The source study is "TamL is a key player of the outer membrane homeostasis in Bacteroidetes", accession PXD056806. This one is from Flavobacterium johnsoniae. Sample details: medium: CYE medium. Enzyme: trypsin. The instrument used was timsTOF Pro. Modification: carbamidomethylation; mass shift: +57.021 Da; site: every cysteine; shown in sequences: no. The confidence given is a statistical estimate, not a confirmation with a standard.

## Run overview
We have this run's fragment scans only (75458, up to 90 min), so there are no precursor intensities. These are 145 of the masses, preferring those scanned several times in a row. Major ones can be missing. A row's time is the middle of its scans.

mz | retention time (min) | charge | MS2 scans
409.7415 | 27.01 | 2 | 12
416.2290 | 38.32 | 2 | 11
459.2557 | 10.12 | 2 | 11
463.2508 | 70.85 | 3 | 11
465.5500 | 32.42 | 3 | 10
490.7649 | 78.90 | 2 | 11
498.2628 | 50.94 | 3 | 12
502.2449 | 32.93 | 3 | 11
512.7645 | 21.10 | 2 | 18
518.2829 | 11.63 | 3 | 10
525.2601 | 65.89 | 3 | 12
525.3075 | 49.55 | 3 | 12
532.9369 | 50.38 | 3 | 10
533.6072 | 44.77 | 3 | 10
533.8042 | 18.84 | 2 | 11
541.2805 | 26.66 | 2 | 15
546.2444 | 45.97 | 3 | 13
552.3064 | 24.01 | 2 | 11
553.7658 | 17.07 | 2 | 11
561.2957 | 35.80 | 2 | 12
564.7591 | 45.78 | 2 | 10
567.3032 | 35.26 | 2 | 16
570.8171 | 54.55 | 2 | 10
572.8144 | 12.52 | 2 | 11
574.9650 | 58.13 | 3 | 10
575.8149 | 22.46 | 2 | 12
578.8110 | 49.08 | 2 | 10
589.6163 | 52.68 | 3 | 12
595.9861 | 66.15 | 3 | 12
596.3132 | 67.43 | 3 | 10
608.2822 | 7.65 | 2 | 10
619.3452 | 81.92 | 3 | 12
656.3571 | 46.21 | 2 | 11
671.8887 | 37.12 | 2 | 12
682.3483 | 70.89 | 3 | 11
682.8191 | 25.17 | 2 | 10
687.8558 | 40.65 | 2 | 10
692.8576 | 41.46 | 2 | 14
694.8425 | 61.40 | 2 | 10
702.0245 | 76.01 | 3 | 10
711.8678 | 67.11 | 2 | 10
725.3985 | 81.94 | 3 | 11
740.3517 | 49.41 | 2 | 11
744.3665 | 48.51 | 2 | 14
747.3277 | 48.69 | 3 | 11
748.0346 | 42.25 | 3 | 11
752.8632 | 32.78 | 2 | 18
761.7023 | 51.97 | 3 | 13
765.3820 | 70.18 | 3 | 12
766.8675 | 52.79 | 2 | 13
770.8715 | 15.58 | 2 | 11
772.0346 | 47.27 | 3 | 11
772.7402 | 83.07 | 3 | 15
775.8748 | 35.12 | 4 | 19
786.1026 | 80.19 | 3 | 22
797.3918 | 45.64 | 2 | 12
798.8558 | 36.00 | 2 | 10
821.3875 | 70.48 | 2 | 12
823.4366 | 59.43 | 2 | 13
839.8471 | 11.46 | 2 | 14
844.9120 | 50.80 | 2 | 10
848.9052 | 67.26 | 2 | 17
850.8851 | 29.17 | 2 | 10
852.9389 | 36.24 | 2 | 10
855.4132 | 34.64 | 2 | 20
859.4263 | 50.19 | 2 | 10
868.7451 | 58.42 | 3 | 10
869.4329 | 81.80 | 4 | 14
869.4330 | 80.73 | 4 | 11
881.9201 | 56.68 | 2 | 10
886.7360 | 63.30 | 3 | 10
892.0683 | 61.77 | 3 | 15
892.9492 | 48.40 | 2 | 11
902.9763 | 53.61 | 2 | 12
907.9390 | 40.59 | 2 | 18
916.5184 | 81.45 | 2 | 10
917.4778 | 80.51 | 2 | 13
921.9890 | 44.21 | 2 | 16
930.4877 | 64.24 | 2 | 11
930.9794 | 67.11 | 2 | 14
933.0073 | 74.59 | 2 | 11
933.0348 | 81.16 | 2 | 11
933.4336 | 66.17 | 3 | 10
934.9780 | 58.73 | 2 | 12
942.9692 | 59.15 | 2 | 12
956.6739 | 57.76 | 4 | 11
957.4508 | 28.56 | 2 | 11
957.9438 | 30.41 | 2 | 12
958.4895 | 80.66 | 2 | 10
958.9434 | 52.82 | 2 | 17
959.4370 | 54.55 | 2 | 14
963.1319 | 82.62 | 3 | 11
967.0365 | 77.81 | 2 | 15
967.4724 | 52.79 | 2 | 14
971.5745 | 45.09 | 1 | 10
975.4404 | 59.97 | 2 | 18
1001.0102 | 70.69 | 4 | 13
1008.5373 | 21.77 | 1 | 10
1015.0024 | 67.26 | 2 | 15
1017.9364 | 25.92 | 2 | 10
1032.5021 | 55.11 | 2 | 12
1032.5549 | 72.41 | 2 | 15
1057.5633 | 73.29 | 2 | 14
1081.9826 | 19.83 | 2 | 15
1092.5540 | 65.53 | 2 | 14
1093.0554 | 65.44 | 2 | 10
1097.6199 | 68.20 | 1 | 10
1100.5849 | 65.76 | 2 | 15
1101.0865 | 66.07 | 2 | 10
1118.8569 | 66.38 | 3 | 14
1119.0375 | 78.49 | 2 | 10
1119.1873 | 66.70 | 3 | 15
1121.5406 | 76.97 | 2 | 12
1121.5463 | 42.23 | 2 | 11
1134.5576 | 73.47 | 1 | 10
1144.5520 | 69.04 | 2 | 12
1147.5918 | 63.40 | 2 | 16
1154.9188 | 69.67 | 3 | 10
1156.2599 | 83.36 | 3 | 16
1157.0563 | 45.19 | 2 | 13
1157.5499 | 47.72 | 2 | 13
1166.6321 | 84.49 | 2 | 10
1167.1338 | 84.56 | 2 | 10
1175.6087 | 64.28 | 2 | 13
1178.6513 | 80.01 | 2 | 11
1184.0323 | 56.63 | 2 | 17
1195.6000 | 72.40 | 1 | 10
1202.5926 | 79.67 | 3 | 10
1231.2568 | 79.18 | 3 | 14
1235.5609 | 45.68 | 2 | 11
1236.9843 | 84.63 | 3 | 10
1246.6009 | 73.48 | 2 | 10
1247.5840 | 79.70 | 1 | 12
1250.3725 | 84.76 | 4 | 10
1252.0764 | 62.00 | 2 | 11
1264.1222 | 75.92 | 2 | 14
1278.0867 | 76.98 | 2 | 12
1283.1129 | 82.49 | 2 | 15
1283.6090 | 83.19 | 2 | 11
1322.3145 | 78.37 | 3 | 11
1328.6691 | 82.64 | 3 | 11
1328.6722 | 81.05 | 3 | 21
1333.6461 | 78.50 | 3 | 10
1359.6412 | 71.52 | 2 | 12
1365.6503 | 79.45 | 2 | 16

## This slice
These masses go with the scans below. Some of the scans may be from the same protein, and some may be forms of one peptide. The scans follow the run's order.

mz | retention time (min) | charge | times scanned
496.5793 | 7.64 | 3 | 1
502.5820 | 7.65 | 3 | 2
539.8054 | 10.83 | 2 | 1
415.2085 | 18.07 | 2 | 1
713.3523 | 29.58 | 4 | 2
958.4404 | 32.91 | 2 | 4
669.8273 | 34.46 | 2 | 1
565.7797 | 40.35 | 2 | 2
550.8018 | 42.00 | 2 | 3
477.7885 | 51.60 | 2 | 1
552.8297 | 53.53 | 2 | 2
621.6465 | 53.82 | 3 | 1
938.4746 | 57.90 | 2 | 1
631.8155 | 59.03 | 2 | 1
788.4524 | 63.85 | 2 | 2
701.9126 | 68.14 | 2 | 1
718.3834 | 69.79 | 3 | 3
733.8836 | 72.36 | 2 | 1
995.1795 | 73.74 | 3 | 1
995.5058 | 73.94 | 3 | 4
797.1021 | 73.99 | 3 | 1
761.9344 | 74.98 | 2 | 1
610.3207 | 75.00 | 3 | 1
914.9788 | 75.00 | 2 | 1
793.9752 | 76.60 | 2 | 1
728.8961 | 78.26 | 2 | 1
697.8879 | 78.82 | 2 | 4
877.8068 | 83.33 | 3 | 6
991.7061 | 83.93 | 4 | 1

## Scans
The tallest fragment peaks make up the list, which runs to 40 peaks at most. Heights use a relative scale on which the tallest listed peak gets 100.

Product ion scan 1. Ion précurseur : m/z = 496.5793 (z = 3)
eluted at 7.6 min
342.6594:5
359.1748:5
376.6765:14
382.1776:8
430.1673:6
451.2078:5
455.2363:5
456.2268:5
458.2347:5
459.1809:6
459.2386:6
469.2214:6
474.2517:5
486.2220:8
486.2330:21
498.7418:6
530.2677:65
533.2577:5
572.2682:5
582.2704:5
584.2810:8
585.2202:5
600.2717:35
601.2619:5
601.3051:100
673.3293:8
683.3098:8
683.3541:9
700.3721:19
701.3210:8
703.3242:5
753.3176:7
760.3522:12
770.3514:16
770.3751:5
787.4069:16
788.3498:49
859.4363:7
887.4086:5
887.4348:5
Annotated peaks: y(5) = 530.2677; y(6) = 601.3051; y(7) = 700.3721; y(8) = 787.4069; b(4) = 486.2330; b(5) = 600.2717; b(6) = 701.3210; b(7) = 788.3498; b(8) = 887.4348; b(11)^2+ = 572.2682; y(4)-18 = 455.2363; y(4)-17 = 456.2268; y(6)-17 = 584.2810; y(7)-17 = 683.3541; y(8)-17 = 770.3751; b(5)-18 = 582.2704; b(6)-18 = 683.3098; b(7)-18 = 770.3514; a(4) = 458.2347; a(6) = 673.3293
Leading candidate: RAEENTSVAGQT[Dehydrated]SR (50%); or RAEENTSVAGQTS[Dehydrated]R (35%)
The fragments leave the site open.

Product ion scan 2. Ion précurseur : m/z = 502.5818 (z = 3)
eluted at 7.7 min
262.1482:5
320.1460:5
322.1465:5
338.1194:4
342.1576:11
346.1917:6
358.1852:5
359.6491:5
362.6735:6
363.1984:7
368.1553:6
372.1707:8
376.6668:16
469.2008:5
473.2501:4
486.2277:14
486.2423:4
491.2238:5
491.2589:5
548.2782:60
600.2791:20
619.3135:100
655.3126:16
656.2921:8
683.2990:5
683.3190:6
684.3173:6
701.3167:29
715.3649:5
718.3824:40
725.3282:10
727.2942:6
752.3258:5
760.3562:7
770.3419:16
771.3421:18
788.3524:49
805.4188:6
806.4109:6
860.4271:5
Annotated peaks: y(2) = 262.1482; y(3) = 363.1984; y(4) = 491.2589; y(5) = 548.2782; y(6) = 619.3135; y(7) = 718.3824; y(8) = 805.4188; b(4) = 486.2277; b(5) = 600.2791; b(6) = 701.3167; b(7) = 788.3524; y(4)-18 = 473.2501; b(4)-17 = 469.2008; b(6)-18 = 683.3190; b(6)-18^2+ = 342.1576; b(7)-18 = 770.3419; b(7)-17 = 771.3421; a(7) = 760.3562
Leading candidate: RAEENTSVAGQTSR (99%)

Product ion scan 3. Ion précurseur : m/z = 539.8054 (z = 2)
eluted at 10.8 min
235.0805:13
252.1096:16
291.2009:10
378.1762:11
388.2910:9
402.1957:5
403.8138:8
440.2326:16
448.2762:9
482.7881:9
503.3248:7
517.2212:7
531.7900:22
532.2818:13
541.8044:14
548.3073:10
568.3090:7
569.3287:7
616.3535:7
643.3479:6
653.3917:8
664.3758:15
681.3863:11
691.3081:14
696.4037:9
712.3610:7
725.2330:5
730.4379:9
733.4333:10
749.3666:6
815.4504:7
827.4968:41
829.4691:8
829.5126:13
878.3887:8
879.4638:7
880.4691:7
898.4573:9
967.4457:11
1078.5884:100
Annotated peaks: y(3) = 388.2910; y(4) = 503.3248; y(6) = 730.4379; y(7) = 827.4968; y(8)^2+ = 482.7881; b(2) = 252.1096; b(6) = 691.3081; b(2)-17 = 235.0805; internal-PNIDK = 568.3090
Leading candidate: NHPNIDKLK (99%)

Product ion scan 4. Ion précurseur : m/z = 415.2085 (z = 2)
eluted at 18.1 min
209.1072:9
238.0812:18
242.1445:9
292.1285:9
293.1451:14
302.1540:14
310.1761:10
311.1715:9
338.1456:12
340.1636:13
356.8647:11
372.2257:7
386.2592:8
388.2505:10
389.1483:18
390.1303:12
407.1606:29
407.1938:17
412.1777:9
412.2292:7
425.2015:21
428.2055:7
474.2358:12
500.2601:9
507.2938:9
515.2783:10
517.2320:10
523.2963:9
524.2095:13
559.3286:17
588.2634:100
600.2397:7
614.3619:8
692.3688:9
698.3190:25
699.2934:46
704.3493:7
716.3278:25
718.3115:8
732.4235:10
Annotated peaks: nothing assigned
Leading candidate: not identified

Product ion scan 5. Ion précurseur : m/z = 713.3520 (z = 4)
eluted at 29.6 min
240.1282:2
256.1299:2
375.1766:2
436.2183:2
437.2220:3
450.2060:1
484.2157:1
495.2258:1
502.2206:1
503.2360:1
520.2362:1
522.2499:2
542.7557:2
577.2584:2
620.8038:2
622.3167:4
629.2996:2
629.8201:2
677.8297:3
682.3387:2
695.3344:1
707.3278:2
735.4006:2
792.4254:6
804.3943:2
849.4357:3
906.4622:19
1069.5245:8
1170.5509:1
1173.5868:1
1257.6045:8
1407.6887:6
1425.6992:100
Annotated peaks: y(19)^2+ = 1170.5509; b(5)^2+ = 256.1299; b(13) = 1425.6992; b(13)-18 = 1407.6887
Leading candidate: KGNNPDENVVVVCNFTQVVRENYR (35%)

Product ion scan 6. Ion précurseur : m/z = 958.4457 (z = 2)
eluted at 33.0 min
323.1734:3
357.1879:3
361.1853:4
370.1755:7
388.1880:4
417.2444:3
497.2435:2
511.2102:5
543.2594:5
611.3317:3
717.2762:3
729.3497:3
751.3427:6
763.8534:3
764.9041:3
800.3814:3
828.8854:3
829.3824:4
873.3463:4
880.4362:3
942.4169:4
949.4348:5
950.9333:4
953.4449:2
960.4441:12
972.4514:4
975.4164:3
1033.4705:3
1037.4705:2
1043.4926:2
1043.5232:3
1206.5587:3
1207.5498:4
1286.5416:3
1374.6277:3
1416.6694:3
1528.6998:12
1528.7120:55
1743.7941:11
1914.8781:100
Annotated peaks: y(7) = 880.4362; y(8) = 1043.4926; y(9) = 1206.5587; y(11) = 1374.6277; y(13) = 1528.7120; y(14)^2+ = 800.3814; y(15)^2+ = 828.8854; y(16) = 1743.7941; b(5) = 388.1880; b(5)-18 = 370.1755; precursor-18^2+ = 949.4348; internal-APGP = 323.1734; internal-PAYYQQ = 751.3427; y(15)^2+ 13C = 829.3824
Leading candidate: TASGAPGPAYYQQQADYK (90%)

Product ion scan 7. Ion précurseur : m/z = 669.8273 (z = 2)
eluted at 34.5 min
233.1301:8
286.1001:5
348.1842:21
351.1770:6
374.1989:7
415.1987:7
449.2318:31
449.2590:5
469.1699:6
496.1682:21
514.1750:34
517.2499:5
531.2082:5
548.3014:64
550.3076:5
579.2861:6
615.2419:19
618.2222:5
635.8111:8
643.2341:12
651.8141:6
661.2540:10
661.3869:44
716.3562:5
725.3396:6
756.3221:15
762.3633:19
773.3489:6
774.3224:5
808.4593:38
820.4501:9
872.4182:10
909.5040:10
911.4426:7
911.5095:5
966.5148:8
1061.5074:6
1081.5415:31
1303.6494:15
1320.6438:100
Annotated peaks: y(3) = 348.1842; y(4) = 449.2318; y(5) = 548.3014; y(6) = 661.3869; y(7) = 808.4593; y(8) = 909.5040; y(9) = 966.5148; y(10) = 1081.5415; b(5) = 531.2082; b(5)-17 = 514.1750; b(6)-17 = 661.2540; b(7)-18 = 773.3489; b(7)-17 = 774.3224; b(8)-18 = 872.4182
Leading candidate: QEDGTFIVTSNK (99%)

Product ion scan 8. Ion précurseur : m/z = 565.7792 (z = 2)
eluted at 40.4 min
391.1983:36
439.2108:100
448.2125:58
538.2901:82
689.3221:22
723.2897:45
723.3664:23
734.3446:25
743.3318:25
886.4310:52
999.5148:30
Annotated peaks: y(4) = 538.2901; y(6) = 723.3664; y(7) = 886.4310; y(8) = 999.5148; internal-LYN = 391.1983
Leading candidate: MLYNAVYEK (99%)

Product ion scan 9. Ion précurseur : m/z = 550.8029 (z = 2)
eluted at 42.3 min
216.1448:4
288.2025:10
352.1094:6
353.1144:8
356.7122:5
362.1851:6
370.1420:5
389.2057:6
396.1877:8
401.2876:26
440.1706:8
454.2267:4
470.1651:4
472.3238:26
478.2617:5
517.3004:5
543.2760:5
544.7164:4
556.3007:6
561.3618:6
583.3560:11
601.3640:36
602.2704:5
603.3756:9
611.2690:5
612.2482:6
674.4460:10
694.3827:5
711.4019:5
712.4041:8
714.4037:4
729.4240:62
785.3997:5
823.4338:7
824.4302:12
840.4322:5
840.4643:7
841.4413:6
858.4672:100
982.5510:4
Annotated peaks: y(2) = 288.2025; y(3) = 401.2876; y(4) = 472.3238; y(5) = 601.3640; y(6) = 729.4240; y(7) = 858.4672; y(5)-18 = 583.3560; y(6)-17 = 712.4041; y(7)-18 = 840.4643; y(7)-17 = 841.4413; b(5)-18 = 611.2690; b(5)-17 = 612.2482
Leading candidate: EIEQEALLR (99%)

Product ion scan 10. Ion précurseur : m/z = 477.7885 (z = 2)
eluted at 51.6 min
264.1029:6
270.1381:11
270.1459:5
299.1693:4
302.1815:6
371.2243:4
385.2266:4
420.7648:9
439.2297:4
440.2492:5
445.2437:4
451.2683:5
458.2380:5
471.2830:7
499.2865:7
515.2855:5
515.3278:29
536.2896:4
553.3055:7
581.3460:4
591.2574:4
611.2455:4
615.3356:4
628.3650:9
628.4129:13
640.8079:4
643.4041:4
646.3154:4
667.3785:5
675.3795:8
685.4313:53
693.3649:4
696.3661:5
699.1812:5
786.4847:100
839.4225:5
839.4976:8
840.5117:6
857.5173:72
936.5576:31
Annotated peaks: y(4) = 515.3278; y(5) = 628.4129; y(6) = 685.4313; y(7) = 786.4847; y(8) = 857.5173; b(3) = 270.1459; b(5) = 440.2492; b(7) = 667.3785; y(7)-17^2+ = 385.2266; y(8)-18 = 839.4976; b(6)-18 = 536.2896
Leading candidate: PATGLNILR (99%)

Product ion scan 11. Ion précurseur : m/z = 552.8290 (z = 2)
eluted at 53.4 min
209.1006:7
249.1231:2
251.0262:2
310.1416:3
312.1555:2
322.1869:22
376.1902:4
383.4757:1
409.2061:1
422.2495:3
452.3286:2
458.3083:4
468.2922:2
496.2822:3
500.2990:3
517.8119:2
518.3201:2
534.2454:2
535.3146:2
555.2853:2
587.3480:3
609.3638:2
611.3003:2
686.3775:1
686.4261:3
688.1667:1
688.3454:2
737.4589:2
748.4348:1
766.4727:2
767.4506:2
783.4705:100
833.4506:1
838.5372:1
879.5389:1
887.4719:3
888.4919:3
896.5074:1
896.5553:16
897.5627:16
Annotated peaks: y(4) = 458.3083; y(5) = 587.3480; y(7) = 783.4705; y(8) = 896.5553; b(2) = 209.1006; b(3) = 322.1869; b(5)-18 = 500.2990; internal-PVEGLI = 609.3638; y(8) 13C = 897.5627
Leading candidate: AHLPVEGLIR (99%)

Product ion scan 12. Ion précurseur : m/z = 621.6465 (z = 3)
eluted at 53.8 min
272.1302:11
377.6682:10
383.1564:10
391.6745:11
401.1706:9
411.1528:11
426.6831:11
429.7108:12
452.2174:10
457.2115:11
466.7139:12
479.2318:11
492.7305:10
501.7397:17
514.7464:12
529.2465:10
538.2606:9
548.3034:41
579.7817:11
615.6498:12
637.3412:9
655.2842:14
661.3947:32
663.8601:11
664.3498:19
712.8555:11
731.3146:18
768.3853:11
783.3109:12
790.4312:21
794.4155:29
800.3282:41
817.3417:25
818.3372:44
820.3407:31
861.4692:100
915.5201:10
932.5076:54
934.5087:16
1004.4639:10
Annotated peaks: y(5) = 548.3034; y(6) = 661.3947; y(7) = 790.4312; y(8) = 861.4692; y(9) = 932.5076; b(6) = 731.3146; b(7) = 818.3372; b(9)^2+ = 501.7397; b(7)-18 = 800.3282; b(8)-18^2+ = 457.2115; b(9)-18^2+ = 492.7305; precursor-18^3+ = 615.6498
Leading candidate: SQHYTNSIAAELNSSIK (90%)

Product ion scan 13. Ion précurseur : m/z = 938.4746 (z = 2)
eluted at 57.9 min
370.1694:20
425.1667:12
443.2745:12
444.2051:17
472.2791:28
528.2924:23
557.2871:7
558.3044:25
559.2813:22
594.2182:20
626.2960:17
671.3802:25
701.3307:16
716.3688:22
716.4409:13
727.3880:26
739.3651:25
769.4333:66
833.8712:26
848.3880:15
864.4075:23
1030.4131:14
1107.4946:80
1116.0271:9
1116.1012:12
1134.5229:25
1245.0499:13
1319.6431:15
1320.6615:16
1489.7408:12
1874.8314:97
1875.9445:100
Annotated peaks: y(4) = 472.2791; y(6) = 701.3307; y(9) = 1107.4946; y(11) = 1319.6431; y(13) = 1489.7408; b(5) = 444.2051; b(6) = 557.2871; b(8) = 769.4333
Leading candidate: ITN[Deamidated]GGILVYNENDPEVK (75%)

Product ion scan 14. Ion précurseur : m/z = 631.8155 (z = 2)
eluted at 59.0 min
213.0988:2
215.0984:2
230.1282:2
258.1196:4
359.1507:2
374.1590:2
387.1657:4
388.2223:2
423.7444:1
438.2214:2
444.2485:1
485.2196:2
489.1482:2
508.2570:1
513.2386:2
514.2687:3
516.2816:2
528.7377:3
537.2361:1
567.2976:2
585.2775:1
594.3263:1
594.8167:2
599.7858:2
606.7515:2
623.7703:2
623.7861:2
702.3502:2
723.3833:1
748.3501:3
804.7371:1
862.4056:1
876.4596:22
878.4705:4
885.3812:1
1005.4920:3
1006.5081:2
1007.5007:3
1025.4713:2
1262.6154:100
Annotated peaks: nothing assigned
Leading candidate: no peptide assigned

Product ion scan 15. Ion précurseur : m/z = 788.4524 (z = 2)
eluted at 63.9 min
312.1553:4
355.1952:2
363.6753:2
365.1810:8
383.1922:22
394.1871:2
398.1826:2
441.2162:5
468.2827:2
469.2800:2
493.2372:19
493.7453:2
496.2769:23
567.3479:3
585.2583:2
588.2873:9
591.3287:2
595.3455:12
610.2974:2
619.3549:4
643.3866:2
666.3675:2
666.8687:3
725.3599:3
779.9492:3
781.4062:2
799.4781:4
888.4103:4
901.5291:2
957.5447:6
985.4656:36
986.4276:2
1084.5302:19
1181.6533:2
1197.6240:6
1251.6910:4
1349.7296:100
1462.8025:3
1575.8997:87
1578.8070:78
Annotated peaks: y(7) = 643.3866; y(9) = 799.4781; y(11) = 957.5447; y(13)^2+ = 591.3287; y(15) = 1349.7296; y(16) = 1462.8025; b(6) = 619.3549; y(15)-18^2+ = 666.3675; precursor = 1575.8997
Leading candidate: LIPASHGTGVIAGGAVR (70%)

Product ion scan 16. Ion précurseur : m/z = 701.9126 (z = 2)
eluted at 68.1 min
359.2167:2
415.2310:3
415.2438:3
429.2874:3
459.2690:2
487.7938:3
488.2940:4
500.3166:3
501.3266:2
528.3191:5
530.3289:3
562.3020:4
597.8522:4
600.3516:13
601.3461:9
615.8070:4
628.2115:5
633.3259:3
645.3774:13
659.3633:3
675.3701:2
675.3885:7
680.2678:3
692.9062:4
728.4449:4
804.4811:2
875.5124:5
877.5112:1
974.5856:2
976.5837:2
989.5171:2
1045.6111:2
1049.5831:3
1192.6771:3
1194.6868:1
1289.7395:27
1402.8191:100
Annotated peaks: y(6) = 600.3516; y(7) = 728.4449; y(8) = 875.5124; y(9) = 974.5856; y(9)^2+ = 487.7938; y(10) = 1045.6111; y(11) = 1192.6771; y(12) = 1289.7395; y(12)^2+ = 645.3774; b(5) = 528.3191; b(6) = 675.3885; precursor-18^2+ = 692.9062; precursor = 1402.8191; internal-PFAVF = 562.3020; y(9)^2+ 13C = 488.2940
Leading candidate: IPFAVFKPTGLGR (99%)

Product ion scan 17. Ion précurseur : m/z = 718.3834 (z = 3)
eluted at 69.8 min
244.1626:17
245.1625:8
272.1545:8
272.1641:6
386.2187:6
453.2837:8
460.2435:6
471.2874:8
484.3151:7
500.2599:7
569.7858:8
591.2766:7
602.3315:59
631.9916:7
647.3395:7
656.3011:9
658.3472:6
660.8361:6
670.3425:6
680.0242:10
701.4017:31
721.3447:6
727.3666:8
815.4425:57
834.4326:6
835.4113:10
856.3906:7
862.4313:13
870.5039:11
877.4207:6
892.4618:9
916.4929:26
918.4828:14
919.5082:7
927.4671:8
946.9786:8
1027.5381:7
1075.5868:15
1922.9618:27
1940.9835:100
Annotated peaks: y(2) = 244.1626; y(4) = 471.2874; y(5) = 602.3315; y(6) = 701.4017; y(7) = 815.4425; y(8) = 916.4929; y(14)^2+ = 835.4113; y(16)^2+ = 927.4671; y(17) = 1940.9835; y(18)^2+ = 1027.5381; b(5) = 484.3151; b(8) = 870.5039; y(4)-18 = 453.2837; y(16)-18^2+ = 918.4828; y(17)-18 = 1922.9618; b(12)-18^2+ = 660.8361; b(17)-17^2+ = 946.9786
Leading candidate: VISALKEEFGYTNVMQVPK (99%)

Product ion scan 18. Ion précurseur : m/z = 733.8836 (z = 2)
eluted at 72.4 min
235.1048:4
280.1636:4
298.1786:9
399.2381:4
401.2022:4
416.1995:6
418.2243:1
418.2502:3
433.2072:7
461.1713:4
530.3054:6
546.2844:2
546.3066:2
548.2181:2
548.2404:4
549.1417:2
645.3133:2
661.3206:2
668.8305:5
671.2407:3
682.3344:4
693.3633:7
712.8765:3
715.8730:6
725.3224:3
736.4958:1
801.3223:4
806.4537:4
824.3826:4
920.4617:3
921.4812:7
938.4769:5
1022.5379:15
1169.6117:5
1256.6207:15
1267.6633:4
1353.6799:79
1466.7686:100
Annotated peaks: y(4) = 530.3054; y(5) = 693.3633; y(6) = 806.4537; y(7) = 921.4812; y(8) = 1022.5379; y(9) = 1169.6117; y(10) = 1256.6207; y(11) = 1353.6799; b(3) = 298.1786; b(5) = 546.2844; b(6) = 661.3206; y(11)-17^2+ = 668.8305; b(3)-18 = 280.1636; precursor = 1466.7686; internal-PSFT = 433.2072; internal-PSFTD = 548.2404
Leading candidate: IPSFTDLYLNQR (99%)

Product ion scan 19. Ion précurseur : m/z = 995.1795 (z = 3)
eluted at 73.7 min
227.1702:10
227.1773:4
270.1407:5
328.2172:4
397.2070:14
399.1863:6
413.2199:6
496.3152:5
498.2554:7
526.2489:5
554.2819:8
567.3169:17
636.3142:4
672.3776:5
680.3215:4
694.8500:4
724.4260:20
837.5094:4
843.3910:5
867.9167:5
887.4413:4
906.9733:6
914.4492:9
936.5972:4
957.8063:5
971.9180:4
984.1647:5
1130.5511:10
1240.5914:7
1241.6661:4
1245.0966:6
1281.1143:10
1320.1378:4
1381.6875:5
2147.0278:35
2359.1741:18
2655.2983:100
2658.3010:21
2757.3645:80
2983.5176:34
Annotated peaks: y(5) = 554.2819; y(11) = 1240.5914; y(15)^2+ = 867.9167; y(20) = 2147.0278; y(21)^2+ = 1130.5511; y(22) = 2359.1741; y(26) = 2757.3645; b(2) = 227.1773; b(3) = 328.2172; b(5) = 496.3152; b(7) = 724.4260; b(8) = 837.5094; y(25)-17^2+ = 1320.1378; b(18)-18^2+ = 906.9733; b(26)-17 = 2655.2983; precursor = 2983.5176; internal-PAEV = 397.2070; internal-TPAE = 399.1863; internal-PAEVIG = 567.3169
Leading candidate: LITPAEVIGINGAEHVESLDIEENGAHR (90%)

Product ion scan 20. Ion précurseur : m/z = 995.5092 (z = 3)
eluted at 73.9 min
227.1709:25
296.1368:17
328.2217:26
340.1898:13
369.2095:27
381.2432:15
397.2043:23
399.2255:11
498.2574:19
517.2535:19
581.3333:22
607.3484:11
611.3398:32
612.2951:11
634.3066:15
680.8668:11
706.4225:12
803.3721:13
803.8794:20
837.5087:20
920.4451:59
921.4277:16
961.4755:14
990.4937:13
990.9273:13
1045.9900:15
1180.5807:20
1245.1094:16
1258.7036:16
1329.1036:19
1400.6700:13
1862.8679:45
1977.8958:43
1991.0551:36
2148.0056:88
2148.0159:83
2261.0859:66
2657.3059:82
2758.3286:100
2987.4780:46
Compared with scan 19, the neutral mass is about 0.99 Da heavier. Shared peaks include scan 19's b(3) and b(8). Moved by the same mass: that scan's y(20) to 2148.0056, y(26) to 2758.3286.
Annotated peaks: y(17) = 1862.8679; y(18) = 1977.8958; y(19)^2+ = 1045.9900; y(20) = 2148.0056; y(21) = 2261.0859; y(22)^2+ = 1180.5807; y(23)^2+ = 1245.1094; y(25) = 2657.3059; y(26) = 2758.3286; b(3) = 328.2217; b(8) = 837.5087; y(11)-17^2+ = 612.2951; b(6)-18 = 607.3484; b(7)-18 = 706.4225; internal-EVIG = 399.2255
Leading candidate: LITPAEVIGIN[Deamidated]GAEHVESLDIEENGAHR (60%); or LITPAEVIGINGAEHVESLDIEEN[Deamidated]GAHR (20%)
The fragments leave the site open.

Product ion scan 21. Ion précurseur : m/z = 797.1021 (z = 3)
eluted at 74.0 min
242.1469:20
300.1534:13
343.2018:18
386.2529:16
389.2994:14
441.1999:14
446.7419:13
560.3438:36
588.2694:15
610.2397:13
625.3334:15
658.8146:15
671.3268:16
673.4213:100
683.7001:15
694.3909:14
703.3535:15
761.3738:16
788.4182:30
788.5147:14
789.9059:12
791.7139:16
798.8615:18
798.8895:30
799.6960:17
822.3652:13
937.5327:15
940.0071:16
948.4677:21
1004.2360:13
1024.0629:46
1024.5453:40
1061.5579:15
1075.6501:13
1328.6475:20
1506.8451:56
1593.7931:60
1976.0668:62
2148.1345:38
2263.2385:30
Annotated peaks: y(5) = 560.3438; y(6) = 673.4213; y(17) = 1976.0668; y(18)^2+ = 1024.0629; y(19) = 2148.1345; b(3) = 242.1469; b(4) = 343.2018
Leading candidate: GALTAVDQQSKEFDILIGDIKK (60%)

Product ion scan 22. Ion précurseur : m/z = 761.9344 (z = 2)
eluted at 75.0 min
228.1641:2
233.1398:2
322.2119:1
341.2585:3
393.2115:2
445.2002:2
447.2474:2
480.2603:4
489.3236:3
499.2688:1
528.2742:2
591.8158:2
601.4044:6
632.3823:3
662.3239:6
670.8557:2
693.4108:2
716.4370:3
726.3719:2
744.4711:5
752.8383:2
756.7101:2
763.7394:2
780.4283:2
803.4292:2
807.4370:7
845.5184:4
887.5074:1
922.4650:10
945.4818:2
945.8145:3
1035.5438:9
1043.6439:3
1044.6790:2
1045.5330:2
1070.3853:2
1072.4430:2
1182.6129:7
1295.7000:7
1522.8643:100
Annotated peaks: y(4) = 480.2603; y(7) = 807.4370; y(8) = 922.4650; y(9) = 1035.5438; y(10) = 1182.6129; y(10)^2+ = 591.8158; y(11) = 1295.7000; b(3) = 341.2585; b(5) = 601.4044; b(6) = 716.4370; precursor = 1522.8643
Leading candidate: KVIFIDDVLFTGR (99%)

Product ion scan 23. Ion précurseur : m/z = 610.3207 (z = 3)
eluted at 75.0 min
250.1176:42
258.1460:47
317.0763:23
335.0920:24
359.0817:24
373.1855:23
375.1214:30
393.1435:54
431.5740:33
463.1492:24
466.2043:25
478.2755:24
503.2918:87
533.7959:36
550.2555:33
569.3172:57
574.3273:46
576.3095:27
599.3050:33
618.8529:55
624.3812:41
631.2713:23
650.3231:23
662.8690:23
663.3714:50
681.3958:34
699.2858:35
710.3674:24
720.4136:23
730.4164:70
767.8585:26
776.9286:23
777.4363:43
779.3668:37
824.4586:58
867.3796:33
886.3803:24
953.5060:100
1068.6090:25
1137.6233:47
Annotated peaks: y(5) = 624.3812; y(7) = 824.4586; y(8) = 953.5060; y(9)^2+ = 533.7959; y(10) = 1137.6233; y(10)^2+ = 569.3172; y(11)^2+ = 618.8529; b(3) = 393.1435; a(2) = 250.1176; internal-SVA = 258.1460; internal-EAHQ = 466.2043; internal-HQLV = 478.2755
Leading candidate: NYDLSVALEEAHQLVK (90%)
Probably co-isolated: HNFGENVSLTGVAGGTIR/3 at m/z 610.32, with y(5) = 503.2918; y(6) = 574.3273; b(6) = 699.2858; y(8) = 730.4164

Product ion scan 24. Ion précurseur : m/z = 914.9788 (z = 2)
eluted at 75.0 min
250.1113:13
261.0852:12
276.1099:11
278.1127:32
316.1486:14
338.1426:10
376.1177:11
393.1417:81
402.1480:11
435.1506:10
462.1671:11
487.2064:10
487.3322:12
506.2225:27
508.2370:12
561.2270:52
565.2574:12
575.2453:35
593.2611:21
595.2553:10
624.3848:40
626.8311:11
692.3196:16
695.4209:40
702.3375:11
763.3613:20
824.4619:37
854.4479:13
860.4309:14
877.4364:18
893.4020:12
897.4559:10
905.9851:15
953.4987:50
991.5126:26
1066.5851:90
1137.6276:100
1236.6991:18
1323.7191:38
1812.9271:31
The same neutral mass as scan 23, in a different charge state and at about the same time. Recurring here: scan 23's b(3), y(5), y(7), y(8) and y(10).
Annotated peaks: y(4) = 487.3322; y(5) = 624.3848; y(6) = 695.4209; y(7) = 824.4619; y(8) = 953.4987; y(9) = 1066.5851; y(10) = 1137.6276; y(11) = 1236.6991; y(12) = 1323.7191; b(2) = 278.1127; b(3) = 393.1417; b(4) = 506.2225; b(5) = 593.2611; b(6) = 692.3196; b(7) = 763.3613; b(2)-17 = 261.0852; b(3)-17 = 376.1177; b(5)-18 = 575.2453; a(5) = 565.2574; precursor-18^2+ = 905.9851; internal-DLS = 316.1486
Leading candidate: NYDLSVALEEAHQLVK (99%)

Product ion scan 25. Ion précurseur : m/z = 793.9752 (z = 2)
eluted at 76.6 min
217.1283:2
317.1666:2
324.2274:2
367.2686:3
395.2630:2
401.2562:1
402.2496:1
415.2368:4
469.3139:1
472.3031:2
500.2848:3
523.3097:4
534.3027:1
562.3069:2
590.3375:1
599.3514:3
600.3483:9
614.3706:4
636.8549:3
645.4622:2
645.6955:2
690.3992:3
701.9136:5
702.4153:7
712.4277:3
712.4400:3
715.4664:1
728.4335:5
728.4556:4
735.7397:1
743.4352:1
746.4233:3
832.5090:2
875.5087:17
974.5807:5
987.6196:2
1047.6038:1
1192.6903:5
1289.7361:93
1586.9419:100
Relative to scan 16, the neutral mass is about 184.13 Da heavier. The peaks in common include that scan's y(6), y(7), y(8), y(9), y(11) and y(12). Moved by the same mass: scan 16's b(5) to 712.4400 (b(7) here).
Annotated peaks: y(4) = 402.2496; y(6) = 600.3483; y(7) = 728.4335; y(8) = 875.5087; y(9) = 974.5807; y(10)^2+ = 523.3097; y(11) = 1192.6903; y(12) = 1289.7361; y(13)^2+ = 701.9136; b(4) = 395.2630; b(7) = 712.4400; b(9) = 987.6196; y(12)-17^2+ = 636.8549; a(4) = 367.2686; precursor = 1586.9419; internal-PFAV = 415.2368; internal-PFAVF = 562.3069; internal-PFAVFK = 690.3992; y(13)^2+ 13C = 702.4153
Leading candidate: LAIPFAVFKPTGLGR (99%)

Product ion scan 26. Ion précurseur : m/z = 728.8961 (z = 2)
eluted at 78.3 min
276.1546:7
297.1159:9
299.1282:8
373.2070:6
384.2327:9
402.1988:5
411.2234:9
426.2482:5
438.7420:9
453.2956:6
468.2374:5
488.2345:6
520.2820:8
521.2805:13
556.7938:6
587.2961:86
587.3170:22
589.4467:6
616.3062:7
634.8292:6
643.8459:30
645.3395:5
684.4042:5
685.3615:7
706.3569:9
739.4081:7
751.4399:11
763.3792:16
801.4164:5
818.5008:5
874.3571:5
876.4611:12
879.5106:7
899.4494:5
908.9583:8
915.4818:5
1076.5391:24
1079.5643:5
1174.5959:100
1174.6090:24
Annotated peaks: y(2) = 276.1546; y(3) = 373.2070; y(4) = 520.2820; y(5) = 706.3569; y(6) = 763.3792; y(7) = 876.4611; y(7)^2+ = 438.7420; y(9) = 1076.5391; y(10)^2+ = 587.2961; y(11)^2+ = 643.8459; b(8) = 751.4399; y(11)-18^2+ = 634.8292; internal-LPAE = 411.2234
Leading candidate: GILPAELGWFPEK (99%)

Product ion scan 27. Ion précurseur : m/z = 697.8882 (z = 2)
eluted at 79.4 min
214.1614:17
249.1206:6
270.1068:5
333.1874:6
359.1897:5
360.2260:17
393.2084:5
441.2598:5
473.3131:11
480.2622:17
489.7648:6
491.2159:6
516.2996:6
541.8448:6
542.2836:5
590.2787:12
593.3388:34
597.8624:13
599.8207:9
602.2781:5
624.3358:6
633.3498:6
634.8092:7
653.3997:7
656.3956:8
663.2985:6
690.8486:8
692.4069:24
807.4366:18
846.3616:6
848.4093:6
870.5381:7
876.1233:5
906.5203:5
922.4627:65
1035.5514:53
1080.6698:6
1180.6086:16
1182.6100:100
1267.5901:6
Compared with scan 22, the neutral mass is about 128.09 Da lighter. Recurring here: scan 22's y(4), y(7), y(8), y(9) and y(10). Shifted by that mass: that scan's b(5) to 473.3131 (b(4) here).
Annotated peaks: y(3) = 333.1874; y(4) = 480.2622; y(5) = 593.3388; y(6) = 692.4069; y(7) = 807.4366; y(8) = 922.4627; y(9) = 1035.5514; y(10) = 1182.6100; b(3) = 360.2260; b(4) = 473.3131; internal-FIDD = 491.2159
Leading candidate: VIFIDDVLFTGR (99%)

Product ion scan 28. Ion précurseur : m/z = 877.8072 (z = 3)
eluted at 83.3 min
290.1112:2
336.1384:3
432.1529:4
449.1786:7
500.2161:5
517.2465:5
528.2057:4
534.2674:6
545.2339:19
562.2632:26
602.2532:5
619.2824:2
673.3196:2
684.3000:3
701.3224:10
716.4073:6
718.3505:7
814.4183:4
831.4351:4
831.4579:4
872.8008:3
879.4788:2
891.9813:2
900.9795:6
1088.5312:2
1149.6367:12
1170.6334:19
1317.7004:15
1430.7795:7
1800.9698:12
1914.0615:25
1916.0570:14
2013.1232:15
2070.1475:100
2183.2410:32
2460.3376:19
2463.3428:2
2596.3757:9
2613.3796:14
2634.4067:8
Annotated peaks: y(7) = 831.4579; y(10) = 1170.6334; y(11) = 1317.7004; y(12) = 1430.7795; y(15)^2+ = 900.9795; y(16) = 1914.0615; y(17) = 2013.1232; y(18) = 2070.1475; y(19) = 2183.2410; y(21) = 2460.3376; b(4) = 449.1786; b(5) = 562.2632; b(6) = 619.2824; b(7) = 718.3505; b(8) = 831.4351; b(10) = 1088.5312; b(16) = 1800.9698; y(15)-18^2+ = 891.9813; b(4)-17 = 432.1529; b(5)-17 = 545.2339; b(6)-17 = 602.2532; b(7)-17 = 701.3224; b(8)-17 = 814.4183; a(5) = 534.2674
Leading candidate: GNYNLGVLEQIIFPEIDIDKVNK (98%)

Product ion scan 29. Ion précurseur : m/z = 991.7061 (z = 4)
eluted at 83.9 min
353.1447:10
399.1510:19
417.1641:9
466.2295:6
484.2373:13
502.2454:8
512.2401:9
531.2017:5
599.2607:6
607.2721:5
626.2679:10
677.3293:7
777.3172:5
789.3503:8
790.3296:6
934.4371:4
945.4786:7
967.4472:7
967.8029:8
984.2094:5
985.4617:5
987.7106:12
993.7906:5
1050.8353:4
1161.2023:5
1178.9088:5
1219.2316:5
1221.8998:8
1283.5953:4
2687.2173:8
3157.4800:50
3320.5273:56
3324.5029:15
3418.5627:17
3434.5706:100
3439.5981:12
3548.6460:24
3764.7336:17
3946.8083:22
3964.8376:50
Annotated peaks: y(4) = 484.2373; y(12)^2+ = 677.3293; y(23) = 2687.2173; y(24)^3+ = 934.4371; y(25)^3+ = 967.4472; y(28) = 3157.4800; y(29) = 3320.5273; y(30) = 3434.5706; b(4) = 417.1641; y(4)-18 = 466.2295; b(4)-18 = 399.1510; b(5)-18 = 512.2401; b(6)-18 = 626.2679; b(7)-18 = 789.3503; b(7)-17 = 790.3296
Leading candidate: EATDINYDAAVNYMLDHIETMSIFAGTHNELSSYK (90%)

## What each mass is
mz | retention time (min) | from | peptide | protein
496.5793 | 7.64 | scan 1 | RAEENTSVAGQT[Dehydrated]SR (site uncertain) | L-proline dehydrogenase (A0A1M6TKJ6)
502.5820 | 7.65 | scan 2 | RAEENTSVAGQTSR | L-proline dehydrogenase (A0A1M6TKJ6)
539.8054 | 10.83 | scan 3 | NHPNIDKLK | ATP-dependent exonuclease (A0A1M5S170)
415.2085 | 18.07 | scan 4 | unlabelled | -
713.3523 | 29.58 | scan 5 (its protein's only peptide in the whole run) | KGNNPDENVVVVCNFTQVVRENYR (only a guess) | glgB, if the peptide is right (rests on one peptide)
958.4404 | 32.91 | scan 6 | TASGAPGPAYYQQQADYK | Peptidase M1 membrane alanine aminopeptidase domain-containing protein (A0A1M5FVS1)
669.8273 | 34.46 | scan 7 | QEDGTFIVTSNK | Fjoh_1507
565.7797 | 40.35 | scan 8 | MLYNAVYEK | Lipoprotein (A5FBE8)
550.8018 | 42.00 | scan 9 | EIEQEALLR | Lipoprotein (A5FBE8)
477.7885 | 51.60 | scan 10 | PATGLNILR | Peptidase M1 membrane alanine aminopeptidase domain-containing protein (A0A1M5FVS1)
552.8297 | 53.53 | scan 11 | AHLPVEGLIR | L-proline dehydrogenase (A0A1M6TKJ6)
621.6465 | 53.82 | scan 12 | SQHYTNSIAAELNSSIK | TonB-dependent receptor (A5FAE6)
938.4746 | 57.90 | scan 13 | ITN[Deamidated]GGILVYNENDPEVK (uncertain) | UDP-N-acetylmuramate: L-alanyl-gamma-D-glutamyl-meso-diaminopimelate ligase (A0A1M5LBA5), if the peptide is right
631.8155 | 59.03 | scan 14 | unlabelled | -
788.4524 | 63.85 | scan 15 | LIPASHGTGVIAGGAVR (uncertain) | rpsE, if the peptide is right
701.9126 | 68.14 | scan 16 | IPFAVFKPTGLGR | L-proline dehydrogenase (A0A1M6TKJ6)
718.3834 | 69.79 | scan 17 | VISALKEEFGYTNVMQVPK | rplE
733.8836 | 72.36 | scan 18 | IPSFTDLYLNQR | TonB-dependent receptor (A5FAE6)
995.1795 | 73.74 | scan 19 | LITPAEVIGINGAEHVESLDIEENGAHR | Fjoh_1507
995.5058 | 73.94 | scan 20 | LITPAEVIGIN[Deamidated]GAEHVESLDIEENGAHR (uncertain) | Fjoh_1507, if the peptide is right
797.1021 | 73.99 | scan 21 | GALTAVDQQSKEFDILIGDIKK (uncertain) | Lipoprotein (A5FBE8), if the peptide is right
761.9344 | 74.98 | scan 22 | KVIFIDDVLFTGR | Pyrimidine operon attenuation protein / uracil phosphoribosyltransferase (A0A1M5IAZ9)
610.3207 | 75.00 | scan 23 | NYDLSVALEEAHQLVK | gmk
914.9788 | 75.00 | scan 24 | NYDLSVALEEAHQLVK | gmk
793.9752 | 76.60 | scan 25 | LAIPFAVFKPTGLGR | L-proline dehydrogenase (A0A1M6TKJ6)
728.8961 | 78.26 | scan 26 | GILPAELGWFPEK | UDP-N-acetylmuramate: L-alanyl-gamma-D-glutamyl-meso-diaminopimelate ligase (A0A1M5LBA5)
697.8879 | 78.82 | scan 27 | VIFIDDVLFTGR | Pyrimidine operon attenuation protein / uracil phosphoribosyltransferase (A0A1M5IAZ9)
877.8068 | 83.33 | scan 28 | GNYNLGVLEQIIFPEIDIDKVNK | rplE
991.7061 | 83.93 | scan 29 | EATDINYDAAVNYMLDHIETMSIFAGTHNELSSYK | L-proline dehydrogenase (A0A1M6TKJ6)

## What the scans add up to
- Scans 1, 2, 11, 16, 25 and 29: 5 peptides of L-proline dehydrogenase (SAMN05444388_11539, A0A1M6TKJ6). These scans cover residues 49-58, 121-135, 268-302 and 361-374 of its 389 residues.
- Scans 6 and 10: 2 peptides of Peptidase M1 membrane alanine aminopeptidase domain-containing protein (SAMN05444388_101130, A0A1M5FVS1). These scans cover residues 49-66 and 511-519 of its 745 residues.
- Scans 7 and 19: 2 peptides of Ferredoxin--NADP reductase (Fjoh_1507, A5FJT9). These scans cover residues 92-103 and 207-234 of its 350 residues. Scan 20 may belong here too.
- Scans 8 and 9: 2 peptides of Lipoprotein (Fjoh_4478, A5FBE8). These scans cover residues 117-125 and 148-156 of its 173 residues. Scan 21 may belong here too.
- Scans 12 and 18: 2 peptides of TonB-dependent receptor (Fjoh_4821, A5FAE6). These scans cover residues 312-328 and 416-427 of its 621 residues.
- Scans 17 and 28: 2 peptides of Large ribosomal subunit protein uL5 (rplE, A5FMY8). These scans cover residues 15-33 and 129-151 of its 183 residues.
- Scans 22 and 27: 2 peptides of Pyrimidine operon attenuation protein / uracil phosphoribosyltransferase (SAMN05444388_10216, A0A1M5IAZ9). These scans cover residues 148-160 of its 229 residues.